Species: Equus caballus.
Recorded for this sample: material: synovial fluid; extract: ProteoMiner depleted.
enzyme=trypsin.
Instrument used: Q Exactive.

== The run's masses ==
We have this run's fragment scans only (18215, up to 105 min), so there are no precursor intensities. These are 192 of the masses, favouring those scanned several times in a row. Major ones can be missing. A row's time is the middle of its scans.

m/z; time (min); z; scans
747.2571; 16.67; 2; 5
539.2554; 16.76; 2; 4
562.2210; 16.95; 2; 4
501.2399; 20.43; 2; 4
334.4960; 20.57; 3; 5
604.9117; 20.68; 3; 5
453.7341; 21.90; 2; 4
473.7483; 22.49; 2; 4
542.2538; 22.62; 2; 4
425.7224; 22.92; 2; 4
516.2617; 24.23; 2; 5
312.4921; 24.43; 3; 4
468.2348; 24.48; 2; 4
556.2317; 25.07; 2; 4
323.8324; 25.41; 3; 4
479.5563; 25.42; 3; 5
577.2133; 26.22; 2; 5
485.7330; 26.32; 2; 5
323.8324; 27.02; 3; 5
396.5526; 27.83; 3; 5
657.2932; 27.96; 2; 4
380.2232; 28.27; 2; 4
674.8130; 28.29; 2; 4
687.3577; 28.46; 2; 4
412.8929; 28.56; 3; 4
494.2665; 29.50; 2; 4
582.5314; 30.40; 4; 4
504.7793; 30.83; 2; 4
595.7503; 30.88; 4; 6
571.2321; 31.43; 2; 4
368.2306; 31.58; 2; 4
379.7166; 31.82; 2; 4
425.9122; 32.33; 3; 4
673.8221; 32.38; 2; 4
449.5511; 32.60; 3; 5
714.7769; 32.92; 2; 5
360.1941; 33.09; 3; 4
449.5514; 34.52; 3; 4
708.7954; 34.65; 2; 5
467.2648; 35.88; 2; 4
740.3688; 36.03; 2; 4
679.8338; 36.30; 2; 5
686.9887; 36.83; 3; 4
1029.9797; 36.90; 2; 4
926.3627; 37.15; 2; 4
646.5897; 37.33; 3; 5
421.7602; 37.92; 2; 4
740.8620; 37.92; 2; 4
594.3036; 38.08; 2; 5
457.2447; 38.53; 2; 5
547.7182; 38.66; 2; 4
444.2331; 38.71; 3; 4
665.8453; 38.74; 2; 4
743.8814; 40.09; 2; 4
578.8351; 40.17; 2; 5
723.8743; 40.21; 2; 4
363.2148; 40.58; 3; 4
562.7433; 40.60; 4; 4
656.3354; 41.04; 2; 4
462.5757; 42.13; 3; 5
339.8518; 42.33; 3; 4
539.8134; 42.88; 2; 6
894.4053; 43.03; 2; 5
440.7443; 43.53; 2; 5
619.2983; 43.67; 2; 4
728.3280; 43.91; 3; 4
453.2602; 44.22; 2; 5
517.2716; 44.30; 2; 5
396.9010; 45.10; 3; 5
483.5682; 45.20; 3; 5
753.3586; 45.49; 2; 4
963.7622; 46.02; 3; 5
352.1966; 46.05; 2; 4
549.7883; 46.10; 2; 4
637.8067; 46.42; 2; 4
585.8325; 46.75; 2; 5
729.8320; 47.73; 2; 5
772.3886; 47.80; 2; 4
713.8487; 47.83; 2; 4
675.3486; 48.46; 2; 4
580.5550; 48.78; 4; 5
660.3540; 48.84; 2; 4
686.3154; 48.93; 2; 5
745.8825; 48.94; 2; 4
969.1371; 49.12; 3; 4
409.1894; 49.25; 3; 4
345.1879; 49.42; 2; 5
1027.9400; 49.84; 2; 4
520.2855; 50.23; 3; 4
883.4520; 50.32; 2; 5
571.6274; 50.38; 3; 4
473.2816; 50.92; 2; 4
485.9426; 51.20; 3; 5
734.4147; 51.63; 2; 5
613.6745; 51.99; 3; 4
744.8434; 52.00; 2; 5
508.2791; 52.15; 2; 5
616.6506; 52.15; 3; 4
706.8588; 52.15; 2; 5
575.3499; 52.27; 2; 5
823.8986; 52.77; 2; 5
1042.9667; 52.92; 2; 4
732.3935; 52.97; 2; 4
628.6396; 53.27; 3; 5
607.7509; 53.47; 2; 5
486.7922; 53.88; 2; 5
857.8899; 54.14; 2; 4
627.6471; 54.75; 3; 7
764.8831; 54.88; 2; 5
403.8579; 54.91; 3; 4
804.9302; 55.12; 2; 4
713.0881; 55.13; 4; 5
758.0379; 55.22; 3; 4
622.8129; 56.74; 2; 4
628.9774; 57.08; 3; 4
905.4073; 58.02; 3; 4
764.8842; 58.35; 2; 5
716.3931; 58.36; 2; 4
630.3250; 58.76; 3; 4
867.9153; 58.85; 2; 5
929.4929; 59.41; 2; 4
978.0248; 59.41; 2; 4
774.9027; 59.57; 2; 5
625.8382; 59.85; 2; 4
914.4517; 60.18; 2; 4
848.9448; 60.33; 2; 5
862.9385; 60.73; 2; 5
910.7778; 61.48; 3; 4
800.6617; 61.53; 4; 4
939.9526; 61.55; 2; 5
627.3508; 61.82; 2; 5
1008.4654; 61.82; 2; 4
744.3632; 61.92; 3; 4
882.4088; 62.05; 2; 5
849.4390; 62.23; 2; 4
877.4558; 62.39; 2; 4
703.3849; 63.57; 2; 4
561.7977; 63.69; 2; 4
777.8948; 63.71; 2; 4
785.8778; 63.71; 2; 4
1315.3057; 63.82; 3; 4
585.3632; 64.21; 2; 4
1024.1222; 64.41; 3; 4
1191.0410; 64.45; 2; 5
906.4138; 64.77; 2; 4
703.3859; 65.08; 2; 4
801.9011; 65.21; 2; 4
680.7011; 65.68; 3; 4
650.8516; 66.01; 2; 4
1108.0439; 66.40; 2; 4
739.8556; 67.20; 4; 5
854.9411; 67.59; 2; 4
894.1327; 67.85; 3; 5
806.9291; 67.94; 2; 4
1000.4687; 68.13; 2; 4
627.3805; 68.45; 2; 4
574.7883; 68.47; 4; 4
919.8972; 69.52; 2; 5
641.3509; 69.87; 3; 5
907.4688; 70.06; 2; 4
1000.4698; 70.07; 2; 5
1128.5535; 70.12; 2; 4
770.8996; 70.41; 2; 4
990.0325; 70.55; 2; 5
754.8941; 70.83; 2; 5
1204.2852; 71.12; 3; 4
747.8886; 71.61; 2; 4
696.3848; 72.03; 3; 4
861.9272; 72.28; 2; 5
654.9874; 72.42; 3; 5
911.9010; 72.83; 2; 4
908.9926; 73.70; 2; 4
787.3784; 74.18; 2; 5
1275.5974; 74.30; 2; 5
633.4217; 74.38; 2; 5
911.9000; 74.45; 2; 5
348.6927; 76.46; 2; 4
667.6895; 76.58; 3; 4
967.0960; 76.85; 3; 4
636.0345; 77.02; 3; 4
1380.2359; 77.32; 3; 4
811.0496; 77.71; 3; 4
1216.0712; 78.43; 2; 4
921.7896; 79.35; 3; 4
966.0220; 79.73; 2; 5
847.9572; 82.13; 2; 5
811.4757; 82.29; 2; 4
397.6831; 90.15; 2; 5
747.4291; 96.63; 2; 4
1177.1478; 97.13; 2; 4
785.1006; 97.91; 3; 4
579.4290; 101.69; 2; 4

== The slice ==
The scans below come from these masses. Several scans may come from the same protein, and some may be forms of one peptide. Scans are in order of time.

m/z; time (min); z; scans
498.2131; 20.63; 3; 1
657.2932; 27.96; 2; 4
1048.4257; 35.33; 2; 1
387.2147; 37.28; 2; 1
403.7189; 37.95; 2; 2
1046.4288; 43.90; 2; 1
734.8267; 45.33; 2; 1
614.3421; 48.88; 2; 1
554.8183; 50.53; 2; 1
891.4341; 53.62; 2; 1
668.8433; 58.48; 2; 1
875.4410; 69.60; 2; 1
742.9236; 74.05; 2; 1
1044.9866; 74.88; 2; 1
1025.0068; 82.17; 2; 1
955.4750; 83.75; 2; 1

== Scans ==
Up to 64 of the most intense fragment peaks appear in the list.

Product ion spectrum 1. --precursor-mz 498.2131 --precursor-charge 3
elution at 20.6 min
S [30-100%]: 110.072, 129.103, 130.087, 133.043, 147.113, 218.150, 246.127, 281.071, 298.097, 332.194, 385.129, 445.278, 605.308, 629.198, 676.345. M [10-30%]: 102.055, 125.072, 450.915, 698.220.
Possible sequences:
- C(+57.02)HSEDSTAC(+57.02)LNAK [99%]
Protein: Vitamin D-binding protein (GC, F6T0P6)
Assigned peaks:
102.06  immonium E
110.07  immonium H
129.10  y1-18
130.09  y1-17
133.04  a1
147.11  y1
218.15  y2
298.10  b2
332.19  y3
385.13  b3
445.28  y4
605.31  y5
629.20  b5
676.35  y6
698.22  b6-18

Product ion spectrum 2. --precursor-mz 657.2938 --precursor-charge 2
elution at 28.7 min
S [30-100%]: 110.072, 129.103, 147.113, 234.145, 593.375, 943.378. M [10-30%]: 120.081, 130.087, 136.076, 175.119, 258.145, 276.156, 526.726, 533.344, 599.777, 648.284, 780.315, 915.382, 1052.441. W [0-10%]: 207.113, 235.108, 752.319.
Possible sequences: no reliable match

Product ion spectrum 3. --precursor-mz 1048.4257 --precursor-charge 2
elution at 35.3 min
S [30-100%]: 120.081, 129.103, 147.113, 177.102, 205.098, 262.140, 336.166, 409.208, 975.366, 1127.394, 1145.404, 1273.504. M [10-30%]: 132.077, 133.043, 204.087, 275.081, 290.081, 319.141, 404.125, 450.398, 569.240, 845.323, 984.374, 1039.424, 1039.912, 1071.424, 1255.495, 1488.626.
Possible sequences:
- GFNC(+57.02)ESKPEPEETC(+57.02)FDK + a sodium ion in place of a proton (+21.982 Da) (site open) [90%]
Protein: Fibronectin (FN1, Q28377)
Assigned peaks:
120.08  immonium F
129.10  y1-18
133.04  immonium C(cam)
147.11  y1
177.10  a2
205.10  b2
262.14  y2
275.08  internal NC(+57.02)
290.08  internal C(+57.02)E
319.14  b3
404.13  internal NC(+57.02)E
409.21  y3
569.24  y4
975.37  b16^2
1039.42  precursor-18^2
1039.91  precursor-17^2
1071.42  b9
1255.50  y10-18
1273.50  y10
1488.63  y12

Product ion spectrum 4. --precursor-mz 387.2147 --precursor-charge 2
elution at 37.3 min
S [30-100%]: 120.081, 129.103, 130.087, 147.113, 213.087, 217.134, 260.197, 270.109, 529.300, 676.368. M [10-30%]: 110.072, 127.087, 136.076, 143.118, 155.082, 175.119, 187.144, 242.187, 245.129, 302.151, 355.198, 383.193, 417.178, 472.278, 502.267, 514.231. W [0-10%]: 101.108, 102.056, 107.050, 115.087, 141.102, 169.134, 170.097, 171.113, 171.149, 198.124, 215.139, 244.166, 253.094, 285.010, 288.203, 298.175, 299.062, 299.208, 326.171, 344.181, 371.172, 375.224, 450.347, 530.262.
Possible sequences:
- PFGPDLK [99%]
Protein: Serpin family F member 2 (SERPINF2, A0A9L0TER8)
Assigned peaks:
101.11  immonium K
120.08  immonium F
127.09  internal GP-28
129.10  y1-18
130.09  y1-17
147.11  y1
155.08  internal GP
213.09  internal PD
217.13  a2
242.19  y2-18
245.13  b2
260.20  y2
270.11  internal GPD
302.15  b3
326.17  internal PDL
375.22  y3
383.19  internal GPDL
417.18  internal FGPD
472.28  y4
514.23  b5
529.30  y5
676.37  y6

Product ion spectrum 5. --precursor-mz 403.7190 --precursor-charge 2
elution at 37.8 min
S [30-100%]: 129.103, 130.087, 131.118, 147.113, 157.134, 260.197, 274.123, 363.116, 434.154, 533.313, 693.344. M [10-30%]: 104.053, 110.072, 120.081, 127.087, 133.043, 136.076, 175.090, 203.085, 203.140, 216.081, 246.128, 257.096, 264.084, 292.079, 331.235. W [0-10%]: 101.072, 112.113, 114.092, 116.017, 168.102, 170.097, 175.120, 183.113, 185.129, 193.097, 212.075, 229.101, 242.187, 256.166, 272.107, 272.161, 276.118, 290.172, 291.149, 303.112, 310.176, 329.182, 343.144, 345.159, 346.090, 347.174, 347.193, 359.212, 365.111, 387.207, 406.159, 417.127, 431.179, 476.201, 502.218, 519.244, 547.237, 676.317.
Possible sequences:
- LC(+57.02)MAALK [98%]
Protein: Vitamin D-binding protein (GC, F6T0P6)
Assigned peaks:
104.05  immonium M
129.10  y1-18
130.09  y1-17
133.04  immonium C(cam)
147.11  y1
242.19  y2-18
246.13  a2
256.17  internal AAL
260.20  y2
274.12  b2
331.24  y3
347.17  y6^2
363.12  internal C(+57.02)MA
387.21  internal MAAL
434.15  internal C(+57.02)MAA
476.20  b4
519.24  a5
533.31  y5
547.24  b5
676.32  y6-17
693.34  y6

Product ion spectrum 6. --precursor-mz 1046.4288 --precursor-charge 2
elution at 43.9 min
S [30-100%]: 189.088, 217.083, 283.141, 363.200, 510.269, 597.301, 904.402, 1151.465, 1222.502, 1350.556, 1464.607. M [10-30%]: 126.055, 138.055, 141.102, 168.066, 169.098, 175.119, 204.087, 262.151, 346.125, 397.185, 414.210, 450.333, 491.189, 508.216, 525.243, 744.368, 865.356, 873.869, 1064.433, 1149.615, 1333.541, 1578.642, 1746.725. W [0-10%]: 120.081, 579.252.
Possible sequences:
- SEEPANNQASC(+57.02)C(+57.02)FSFTSR [99%]
Protein: C-C motif chemokine (F6RLX6)
Assigned peaks:
120.08  immonium F
141.10  internal PA-28
169.10  internal PA
175.12  y1
189.09  a2
217.08  b2
262.15  y2
283.14  internal PAN
346.13  b3
363.20  y3
397.19  internal PANN
510.27  y4
525.24  internal PANNQ
597.30  y5
744.37  y6
865.36  y15-17^2
873.87  y15^2
904.40  y7
1064.43  y8
1151.47  y9
1222.50  y10
1333.54  y11-17
1350.56  y11
1464.61  y12
1578.64  y13
1746.73  y15

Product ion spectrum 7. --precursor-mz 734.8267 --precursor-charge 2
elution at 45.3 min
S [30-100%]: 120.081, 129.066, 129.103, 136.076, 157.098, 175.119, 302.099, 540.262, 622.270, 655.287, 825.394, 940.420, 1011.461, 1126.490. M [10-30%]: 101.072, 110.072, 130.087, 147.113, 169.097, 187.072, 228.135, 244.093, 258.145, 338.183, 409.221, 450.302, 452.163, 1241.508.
Possible sequences:
- VGADDADGIDMAYR [99%]
Protein: Alanine--tRNA ligase (AARS1, F6XX28)
Assigned peaks:
101.07  internal GA-28
129.07  internal GA
129.10  a2
136.08  immonium Y
157.10  b2
175.12  y1
187.07  internal AD
228.14  b3
244.09  internal GAD
302.10  internal ADD
338.18  y2
409.22  y3
540.26  y4
655.29  y5
825.39  y7
940.42  y8
1011.46  y9
1126.49  y10
1241.51  y11

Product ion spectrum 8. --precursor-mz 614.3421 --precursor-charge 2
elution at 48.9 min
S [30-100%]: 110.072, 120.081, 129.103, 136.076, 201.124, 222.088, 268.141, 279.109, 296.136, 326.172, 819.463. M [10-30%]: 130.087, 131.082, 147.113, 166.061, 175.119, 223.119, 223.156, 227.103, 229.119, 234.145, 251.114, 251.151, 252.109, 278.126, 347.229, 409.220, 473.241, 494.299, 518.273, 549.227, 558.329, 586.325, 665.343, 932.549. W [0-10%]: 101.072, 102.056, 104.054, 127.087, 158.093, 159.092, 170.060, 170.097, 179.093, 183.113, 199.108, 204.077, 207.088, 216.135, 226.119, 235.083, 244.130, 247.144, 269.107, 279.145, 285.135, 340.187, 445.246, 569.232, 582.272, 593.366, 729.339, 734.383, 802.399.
Possible sequences:
- TH(+57.02)IPEVFLSK [45%]
- (+57.02)-THIPEVFLSK [30%]
The fragments leave the site open.
Protein: Vitamin D-binding protein (GC, F6T0P6), if the peptide is right
Assigned peaks (top candidate):
102.06  immonium E
110.07  immonium H
120.08  immonium F
129.10  y1-18
130.09  y1-17
147.11  y1
183.11  internal LS-18
199.11  internal PE-28
201.12  internal LS
216.14  y2-18
227.10  internal PE
229.12  internal EV
234.15  y2
247.14  internal VF
268.14  a2
278.13  b2-18
296.14  b2
326.17  internal PEV
340.19  internal IPE
347.23  y3
409.22  b3
473.24  internal PEVF
494.30  y4
586.33  internal PEVFL
593.37  y5
734.38  b6
819.46  y7
932.55  y8

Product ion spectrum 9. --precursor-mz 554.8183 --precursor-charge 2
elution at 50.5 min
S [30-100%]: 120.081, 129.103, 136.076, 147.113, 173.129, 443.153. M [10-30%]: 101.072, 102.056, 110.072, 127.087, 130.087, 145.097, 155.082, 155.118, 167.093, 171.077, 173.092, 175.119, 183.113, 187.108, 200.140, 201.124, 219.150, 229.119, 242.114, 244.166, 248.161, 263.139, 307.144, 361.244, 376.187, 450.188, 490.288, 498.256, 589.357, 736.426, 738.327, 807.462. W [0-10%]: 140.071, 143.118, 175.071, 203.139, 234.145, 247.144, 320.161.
Possible sequences:
- LSTAFVELTK [99%]
Protein: Phosphoacetylglucosamine mutase (PGM3, A0A9L0T763)
Assigned peaks:
102.06  immonium E
120.08  immonium F
129.10  y1-18
130.09  y1-17
147.11  y1
173.13  a2
183.11  b2-18
201.12  b2
248.16  y2
320.16  internal TAF
361.24  y3
376.19  internal FVE
490.29  y4
589.36  y5
736.43  y6
807.46  y7

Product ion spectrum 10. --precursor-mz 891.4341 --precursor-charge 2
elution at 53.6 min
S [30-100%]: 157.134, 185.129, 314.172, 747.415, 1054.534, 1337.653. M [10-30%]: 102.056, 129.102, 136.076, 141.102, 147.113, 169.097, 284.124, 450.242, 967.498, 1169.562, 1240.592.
Possible sequences:
- LAEMPADSGYPAYLGAR [99%]
Protein: V-type proton ATPase catalytic subunit A (ATP6V1A, F6YBT5)
Assigned peaks:
102.06  immonium E
136.08  immonium Y
141.10  internal PA-28
157.13  a2
169.10  internal PA
185.13  b2
284.12  internal PAD
314.17  b3
747.42  y7
967.50  y9
1054.53  y10
1169.56  y11
1240.59  y12
1337.65  y13

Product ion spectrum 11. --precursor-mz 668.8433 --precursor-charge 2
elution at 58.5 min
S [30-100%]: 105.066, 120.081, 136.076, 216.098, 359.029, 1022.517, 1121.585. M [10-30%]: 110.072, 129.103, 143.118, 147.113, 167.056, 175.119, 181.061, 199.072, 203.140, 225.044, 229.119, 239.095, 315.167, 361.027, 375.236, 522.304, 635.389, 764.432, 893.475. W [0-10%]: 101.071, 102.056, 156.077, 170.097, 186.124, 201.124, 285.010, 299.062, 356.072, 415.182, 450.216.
Possible sequences:
- SQVEEELFSLR [99%]
Protein: Plectin (PLEC, A0A9L0RSR0)
Assigned peaks:
101.07  immonium Q
102.06  immonium E
120.08  immonium F
175.12  y1
199.07  b2-17
201.12  internal SL
216.10  b2
229.12  internal VE
315.17  b3
375.24  y3
522.30  y4
635.39  y5
764.43  y6
893.48  y7
1022.52  y8
1121.59  y9

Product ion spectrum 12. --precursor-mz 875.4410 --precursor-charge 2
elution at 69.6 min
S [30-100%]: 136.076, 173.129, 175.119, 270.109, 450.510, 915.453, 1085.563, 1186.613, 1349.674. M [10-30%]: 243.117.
Possible sequences:
- EASIYTGITLSEYFR [90%]
Protein: V-type proton ATPase catalytic subunit A (ATP6V1A, F6YBT5)
Assigned peaks:
136.08  immonium Y
175.12  y1
270.11  b3-18
915.45  y7
1085.56  y9
1186.61  y10
1349.67  y11

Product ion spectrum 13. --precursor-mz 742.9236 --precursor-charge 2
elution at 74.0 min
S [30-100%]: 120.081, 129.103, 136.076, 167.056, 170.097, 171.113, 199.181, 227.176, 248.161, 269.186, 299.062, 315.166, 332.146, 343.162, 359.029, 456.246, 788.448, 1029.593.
Possible sequences:
- LGGDLLQALNEITK [90%]
Protein: Integrin beta (ITGB2, A0A5F5PT22)
Assigned peaks:
129.10  y1-18
171.11  b2
248.16  y2
315.17  a4
343.16  b4
456.25  b5
788.45  y7
1029.59  y9

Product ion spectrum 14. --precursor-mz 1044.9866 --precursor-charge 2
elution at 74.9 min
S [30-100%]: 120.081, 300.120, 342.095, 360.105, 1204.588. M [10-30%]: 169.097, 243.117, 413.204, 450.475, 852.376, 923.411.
Possible sequences:
- EDDLPSDLPALAADFAE(+57.02)DK [15%]
- EDDLPSDLPALAADFAED(+57.02)K [10%]
- EDDLPSDLPALAAD(+57.02)FAEDK [10%]
The fragments leave the site open.
Protein: Albumin (ALB, P35747), if the peptide is right
Assigned peaks (top candidate):
120.08  immonium F
169.10  internal PA
300.12  internal PSD
342.10  b3-18
360.11  b3
413.20  internal DLPS
852.38  y7
923.41  y8
1204.59  y11

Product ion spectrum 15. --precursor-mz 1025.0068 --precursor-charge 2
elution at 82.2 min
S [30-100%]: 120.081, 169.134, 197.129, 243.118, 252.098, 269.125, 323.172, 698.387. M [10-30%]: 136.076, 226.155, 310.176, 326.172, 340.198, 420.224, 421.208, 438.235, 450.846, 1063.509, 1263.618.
Possible sequences:
- NGPVEAAFTVYSDFLQYK [90%]
Protein: Cathepsin B (CTSB, A0A3Q2LB56)
Assigned peaks:
120.08  immonium F
136.08  immonium Y
169.13  internal PV-28
197.13  internal PV
252.10  b3-17
269.13  b3
310.18  y2
326.17  internal PVE
420.22  y3-18
421.21  y3-17
438.24  y3
698.39  y5
1063.51  y8
1263.62  y10

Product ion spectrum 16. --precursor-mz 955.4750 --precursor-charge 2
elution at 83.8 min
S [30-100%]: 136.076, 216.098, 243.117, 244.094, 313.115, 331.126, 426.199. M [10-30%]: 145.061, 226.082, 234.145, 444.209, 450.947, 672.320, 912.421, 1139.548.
Possible sequences:
- (+57.02)-DASLLDVVQGYMQQASK [40%]
Protein: Apolipoprotein C-III (APOC3, P0DN28), if the peptide is right
Assigned peaks:
136.08  immonium Y
145.06  a1
216.10  a2
226.08  b2-18
234.15  y2
244.09  b2
313.12  b3-18
331.13  b3
426.20  b4-18
444.21  b4
672.32  b6
912.42  y8
1139.55  y10

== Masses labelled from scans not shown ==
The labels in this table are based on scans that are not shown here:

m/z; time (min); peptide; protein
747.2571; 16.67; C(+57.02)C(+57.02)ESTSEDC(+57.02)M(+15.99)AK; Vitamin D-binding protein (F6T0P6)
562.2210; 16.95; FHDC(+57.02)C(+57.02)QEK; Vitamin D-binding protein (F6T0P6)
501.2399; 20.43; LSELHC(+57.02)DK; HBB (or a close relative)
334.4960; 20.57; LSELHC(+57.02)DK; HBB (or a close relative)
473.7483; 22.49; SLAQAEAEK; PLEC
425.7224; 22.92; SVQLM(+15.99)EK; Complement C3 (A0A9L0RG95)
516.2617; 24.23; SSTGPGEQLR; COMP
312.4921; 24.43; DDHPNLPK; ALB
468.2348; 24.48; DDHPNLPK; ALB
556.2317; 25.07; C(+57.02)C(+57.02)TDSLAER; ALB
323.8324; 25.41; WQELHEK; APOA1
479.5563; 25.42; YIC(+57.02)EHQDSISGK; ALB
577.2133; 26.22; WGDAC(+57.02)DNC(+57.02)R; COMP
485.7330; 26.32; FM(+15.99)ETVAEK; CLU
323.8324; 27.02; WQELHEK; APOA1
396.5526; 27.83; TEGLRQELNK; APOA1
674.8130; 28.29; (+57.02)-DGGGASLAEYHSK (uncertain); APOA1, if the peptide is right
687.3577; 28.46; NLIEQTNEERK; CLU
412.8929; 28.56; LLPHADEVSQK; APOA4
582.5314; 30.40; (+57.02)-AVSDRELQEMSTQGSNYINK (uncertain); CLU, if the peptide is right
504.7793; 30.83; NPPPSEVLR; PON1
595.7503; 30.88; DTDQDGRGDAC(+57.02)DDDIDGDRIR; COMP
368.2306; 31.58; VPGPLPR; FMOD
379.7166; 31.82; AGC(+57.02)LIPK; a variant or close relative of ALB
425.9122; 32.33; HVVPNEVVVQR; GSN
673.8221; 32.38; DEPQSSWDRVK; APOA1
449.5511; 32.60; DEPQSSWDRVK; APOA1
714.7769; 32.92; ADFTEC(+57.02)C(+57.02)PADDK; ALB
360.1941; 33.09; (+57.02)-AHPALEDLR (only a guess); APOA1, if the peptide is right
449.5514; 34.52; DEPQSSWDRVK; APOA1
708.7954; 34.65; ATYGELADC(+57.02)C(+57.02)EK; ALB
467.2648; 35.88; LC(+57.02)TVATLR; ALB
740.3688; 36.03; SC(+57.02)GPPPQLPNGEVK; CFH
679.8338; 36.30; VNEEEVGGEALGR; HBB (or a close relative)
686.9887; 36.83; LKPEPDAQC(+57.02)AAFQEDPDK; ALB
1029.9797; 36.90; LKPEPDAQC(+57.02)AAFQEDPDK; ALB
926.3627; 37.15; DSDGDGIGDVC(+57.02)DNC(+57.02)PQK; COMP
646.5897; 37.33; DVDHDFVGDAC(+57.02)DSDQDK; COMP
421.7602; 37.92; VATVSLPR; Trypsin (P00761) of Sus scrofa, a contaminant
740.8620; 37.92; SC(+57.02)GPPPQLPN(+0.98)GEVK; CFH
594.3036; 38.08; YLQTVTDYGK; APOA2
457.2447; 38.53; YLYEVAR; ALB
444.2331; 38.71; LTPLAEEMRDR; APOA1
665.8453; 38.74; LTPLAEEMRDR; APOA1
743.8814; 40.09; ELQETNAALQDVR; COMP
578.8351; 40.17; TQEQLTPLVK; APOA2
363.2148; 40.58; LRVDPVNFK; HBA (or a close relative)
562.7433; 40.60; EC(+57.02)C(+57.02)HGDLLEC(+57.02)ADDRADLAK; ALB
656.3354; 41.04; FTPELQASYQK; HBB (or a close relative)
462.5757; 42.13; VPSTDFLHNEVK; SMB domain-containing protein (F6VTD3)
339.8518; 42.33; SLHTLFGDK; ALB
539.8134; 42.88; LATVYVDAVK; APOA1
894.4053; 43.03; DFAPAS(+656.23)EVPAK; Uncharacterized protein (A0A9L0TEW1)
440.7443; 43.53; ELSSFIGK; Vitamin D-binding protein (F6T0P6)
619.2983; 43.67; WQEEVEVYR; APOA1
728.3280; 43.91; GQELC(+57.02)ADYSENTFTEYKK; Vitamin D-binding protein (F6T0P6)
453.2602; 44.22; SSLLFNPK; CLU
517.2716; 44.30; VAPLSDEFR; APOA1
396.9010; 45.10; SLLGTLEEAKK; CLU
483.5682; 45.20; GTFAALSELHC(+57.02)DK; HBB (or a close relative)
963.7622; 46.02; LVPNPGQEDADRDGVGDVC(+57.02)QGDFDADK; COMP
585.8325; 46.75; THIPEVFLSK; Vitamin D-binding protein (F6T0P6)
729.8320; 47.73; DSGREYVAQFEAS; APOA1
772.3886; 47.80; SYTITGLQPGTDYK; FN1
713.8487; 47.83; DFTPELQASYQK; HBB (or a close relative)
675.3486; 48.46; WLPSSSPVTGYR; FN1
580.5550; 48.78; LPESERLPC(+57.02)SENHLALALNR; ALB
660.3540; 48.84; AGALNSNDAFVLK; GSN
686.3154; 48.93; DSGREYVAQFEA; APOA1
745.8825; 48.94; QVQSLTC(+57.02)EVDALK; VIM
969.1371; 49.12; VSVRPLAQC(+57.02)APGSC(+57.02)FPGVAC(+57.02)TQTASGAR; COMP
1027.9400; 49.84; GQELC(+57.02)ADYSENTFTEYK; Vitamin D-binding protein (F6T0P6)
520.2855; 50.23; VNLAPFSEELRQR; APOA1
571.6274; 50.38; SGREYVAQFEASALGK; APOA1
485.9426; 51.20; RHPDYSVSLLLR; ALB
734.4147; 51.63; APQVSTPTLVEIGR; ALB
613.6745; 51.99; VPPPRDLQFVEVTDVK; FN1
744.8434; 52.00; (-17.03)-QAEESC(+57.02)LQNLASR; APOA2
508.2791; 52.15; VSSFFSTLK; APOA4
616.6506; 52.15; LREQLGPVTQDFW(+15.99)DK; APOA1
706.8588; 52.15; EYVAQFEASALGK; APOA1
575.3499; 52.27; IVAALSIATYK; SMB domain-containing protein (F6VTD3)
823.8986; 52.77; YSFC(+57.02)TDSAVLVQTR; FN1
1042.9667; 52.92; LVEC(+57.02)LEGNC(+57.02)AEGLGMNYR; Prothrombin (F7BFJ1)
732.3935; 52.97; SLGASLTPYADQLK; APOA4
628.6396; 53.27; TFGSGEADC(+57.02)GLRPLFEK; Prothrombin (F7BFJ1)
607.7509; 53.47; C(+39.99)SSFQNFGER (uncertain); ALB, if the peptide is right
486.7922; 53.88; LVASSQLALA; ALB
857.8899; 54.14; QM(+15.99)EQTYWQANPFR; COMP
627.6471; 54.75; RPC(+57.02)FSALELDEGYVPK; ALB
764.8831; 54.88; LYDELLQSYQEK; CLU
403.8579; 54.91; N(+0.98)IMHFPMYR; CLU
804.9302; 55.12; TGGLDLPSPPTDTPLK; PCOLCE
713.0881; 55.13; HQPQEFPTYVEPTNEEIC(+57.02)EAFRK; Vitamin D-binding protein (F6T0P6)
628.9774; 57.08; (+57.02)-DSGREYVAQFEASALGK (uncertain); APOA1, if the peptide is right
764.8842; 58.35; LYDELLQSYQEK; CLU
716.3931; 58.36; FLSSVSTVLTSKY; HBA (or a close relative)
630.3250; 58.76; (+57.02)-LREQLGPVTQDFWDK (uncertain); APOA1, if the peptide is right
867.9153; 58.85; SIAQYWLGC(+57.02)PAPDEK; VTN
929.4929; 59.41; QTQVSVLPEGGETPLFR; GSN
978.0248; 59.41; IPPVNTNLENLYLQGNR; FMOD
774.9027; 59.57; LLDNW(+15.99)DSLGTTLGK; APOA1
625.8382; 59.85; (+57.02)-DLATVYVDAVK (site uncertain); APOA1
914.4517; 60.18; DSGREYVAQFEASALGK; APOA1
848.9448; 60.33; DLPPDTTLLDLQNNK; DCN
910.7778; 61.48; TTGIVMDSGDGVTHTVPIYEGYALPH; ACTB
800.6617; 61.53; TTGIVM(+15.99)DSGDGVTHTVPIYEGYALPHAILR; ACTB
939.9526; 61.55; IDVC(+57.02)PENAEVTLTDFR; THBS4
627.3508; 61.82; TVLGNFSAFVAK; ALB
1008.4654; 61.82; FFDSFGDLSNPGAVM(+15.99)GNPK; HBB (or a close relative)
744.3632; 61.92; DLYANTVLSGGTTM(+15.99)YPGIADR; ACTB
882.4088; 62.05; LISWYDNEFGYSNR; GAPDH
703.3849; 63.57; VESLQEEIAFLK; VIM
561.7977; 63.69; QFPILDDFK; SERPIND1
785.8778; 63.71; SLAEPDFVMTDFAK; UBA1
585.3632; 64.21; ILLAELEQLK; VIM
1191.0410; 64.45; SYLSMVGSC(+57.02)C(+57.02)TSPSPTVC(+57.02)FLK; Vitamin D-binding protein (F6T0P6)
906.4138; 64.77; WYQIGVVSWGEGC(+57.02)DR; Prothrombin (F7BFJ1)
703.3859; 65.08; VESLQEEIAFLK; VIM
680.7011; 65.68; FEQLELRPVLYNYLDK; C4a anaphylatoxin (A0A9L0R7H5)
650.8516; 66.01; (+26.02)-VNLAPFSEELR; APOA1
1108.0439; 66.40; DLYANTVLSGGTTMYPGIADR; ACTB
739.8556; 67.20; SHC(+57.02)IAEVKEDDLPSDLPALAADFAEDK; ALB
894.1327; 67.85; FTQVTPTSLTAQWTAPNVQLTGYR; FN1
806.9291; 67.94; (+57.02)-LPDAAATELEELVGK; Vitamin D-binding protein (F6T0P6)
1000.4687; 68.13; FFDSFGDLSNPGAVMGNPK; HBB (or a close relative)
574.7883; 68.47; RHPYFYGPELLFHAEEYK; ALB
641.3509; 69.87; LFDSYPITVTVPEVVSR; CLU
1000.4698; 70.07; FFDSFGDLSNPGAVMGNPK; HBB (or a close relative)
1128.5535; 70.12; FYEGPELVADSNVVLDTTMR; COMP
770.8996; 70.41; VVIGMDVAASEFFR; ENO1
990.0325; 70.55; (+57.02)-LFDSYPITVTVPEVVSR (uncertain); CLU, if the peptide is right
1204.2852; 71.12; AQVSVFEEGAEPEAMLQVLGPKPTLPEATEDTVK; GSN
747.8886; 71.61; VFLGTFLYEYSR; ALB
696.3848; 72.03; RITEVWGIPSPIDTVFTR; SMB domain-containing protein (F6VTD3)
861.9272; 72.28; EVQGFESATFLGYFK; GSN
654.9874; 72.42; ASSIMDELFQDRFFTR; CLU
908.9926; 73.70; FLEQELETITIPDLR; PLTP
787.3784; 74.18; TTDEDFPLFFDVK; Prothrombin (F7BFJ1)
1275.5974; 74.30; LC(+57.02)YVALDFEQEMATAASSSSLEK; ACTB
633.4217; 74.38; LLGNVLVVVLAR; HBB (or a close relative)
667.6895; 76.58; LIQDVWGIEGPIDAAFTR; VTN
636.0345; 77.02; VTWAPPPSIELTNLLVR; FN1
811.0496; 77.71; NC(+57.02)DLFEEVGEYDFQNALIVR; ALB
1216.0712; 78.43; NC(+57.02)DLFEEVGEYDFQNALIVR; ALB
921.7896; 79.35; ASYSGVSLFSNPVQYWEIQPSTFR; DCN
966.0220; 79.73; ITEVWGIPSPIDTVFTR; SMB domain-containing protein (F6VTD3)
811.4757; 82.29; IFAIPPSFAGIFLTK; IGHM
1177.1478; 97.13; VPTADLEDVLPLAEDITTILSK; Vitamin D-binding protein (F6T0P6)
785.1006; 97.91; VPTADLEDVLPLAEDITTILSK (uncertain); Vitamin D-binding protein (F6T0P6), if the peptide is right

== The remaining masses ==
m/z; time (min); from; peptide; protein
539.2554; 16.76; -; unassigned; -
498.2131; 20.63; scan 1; C(+57.02)HSEDSTAC(+57.02)LNAK; Vitamin D-binding protein (F6T0P6)
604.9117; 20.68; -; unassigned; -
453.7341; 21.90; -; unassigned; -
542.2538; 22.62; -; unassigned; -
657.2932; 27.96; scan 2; unassigned; -
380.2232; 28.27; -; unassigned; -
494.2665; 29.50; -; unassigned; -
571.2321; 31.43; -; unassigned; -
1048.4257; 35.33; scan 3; GFNC(+57.02)ESKPEPEETC(+57.02)FDK with a sodium ion in place of a proton (+21.982 Da) (unlocalised); FN1
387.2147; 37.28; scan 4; PFGPDLK; SERPINF2
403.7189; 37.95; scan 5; LC(+57.02)MAALK; Vitamin D-binding protein (F6T0P6)
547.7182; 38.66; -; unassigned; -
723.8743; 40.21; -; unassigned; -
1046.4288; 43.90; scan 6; SEEPANNQASC(+57.02)C(+57.02)FSFTSR; C-C motif chemokine (F6RLX6)
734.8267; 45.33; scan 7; VGADDADGIDMAYR; AARS1
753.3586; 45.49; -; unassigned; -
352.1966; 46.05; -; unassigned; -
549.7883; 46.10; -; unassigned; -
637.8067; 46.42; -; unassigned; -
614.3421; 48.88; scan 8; TH(+57.02)IPEVFLSK (only a guess); Vitamin D-binding protein (F6T0P6), if the peptide is right
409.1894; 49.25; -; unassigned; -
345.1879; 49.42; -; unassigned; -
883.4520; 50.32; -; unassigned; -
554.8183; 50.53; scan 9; LSTAFVELTK; PGM3
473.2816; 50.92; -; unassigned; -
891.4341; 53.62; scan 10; LAEMPADSGYPAYLGAR; ATP6V1A
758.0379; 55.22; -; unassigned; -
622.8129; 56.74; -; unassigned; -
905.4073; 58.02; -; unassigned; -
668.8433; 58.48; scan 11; SQVEEELFSLR; PLEC
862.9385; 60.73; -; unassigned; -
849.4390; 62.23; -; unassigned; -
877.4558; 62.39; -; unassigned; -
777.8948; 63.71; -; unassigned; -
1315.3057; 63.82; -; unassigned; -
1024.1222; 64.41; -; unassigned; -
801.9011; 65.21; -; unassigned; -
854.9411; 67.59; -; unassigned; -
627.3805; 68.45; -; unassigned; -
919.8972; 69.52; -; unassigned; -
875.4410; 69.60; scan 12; EASIYTGITLSEYFR; ATP6V1A
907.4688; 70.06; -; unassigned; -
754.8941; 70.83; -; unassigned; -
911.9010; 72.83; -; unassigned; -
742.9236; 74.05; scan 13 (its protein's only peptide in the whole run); LGGDLLQALNEITK; ITGB2 (rests on one peptide)
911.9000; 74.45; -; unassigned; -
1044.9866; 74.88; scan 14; EDDLPSDLPALAADFAE(+57.02)DK (only a guess); ALB, if the peptide is right
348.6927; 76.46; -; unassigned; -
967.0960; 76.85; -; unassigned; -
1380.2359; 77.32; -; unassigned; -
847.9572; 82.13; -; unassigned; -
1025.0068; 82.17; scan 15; NGPVEAAFTVYSDFLQYK; CTSB
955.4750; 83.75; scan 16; (+57.02)-DASLLDVVQGYMQQASK (only a guess); APOC3, if the peptide is right
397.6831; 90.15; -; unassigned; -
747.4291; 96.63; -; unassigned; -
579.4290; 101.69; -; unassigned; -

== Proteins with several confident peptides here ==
- Scans 1 and 5: 2 peptides of Vitamin D-binding protein (GC, F6T0P6). These scans cover residues 135-141 and 390-402 of its 488 residues. Scan 8 may belong here too.
- Scans 10 and 12: 2 peptides of V-type proton ATPase catalytic subunit A (ATP6V1A, F6YBT5). These scans cover residues 317-331 and 358-374 of its 610 residues.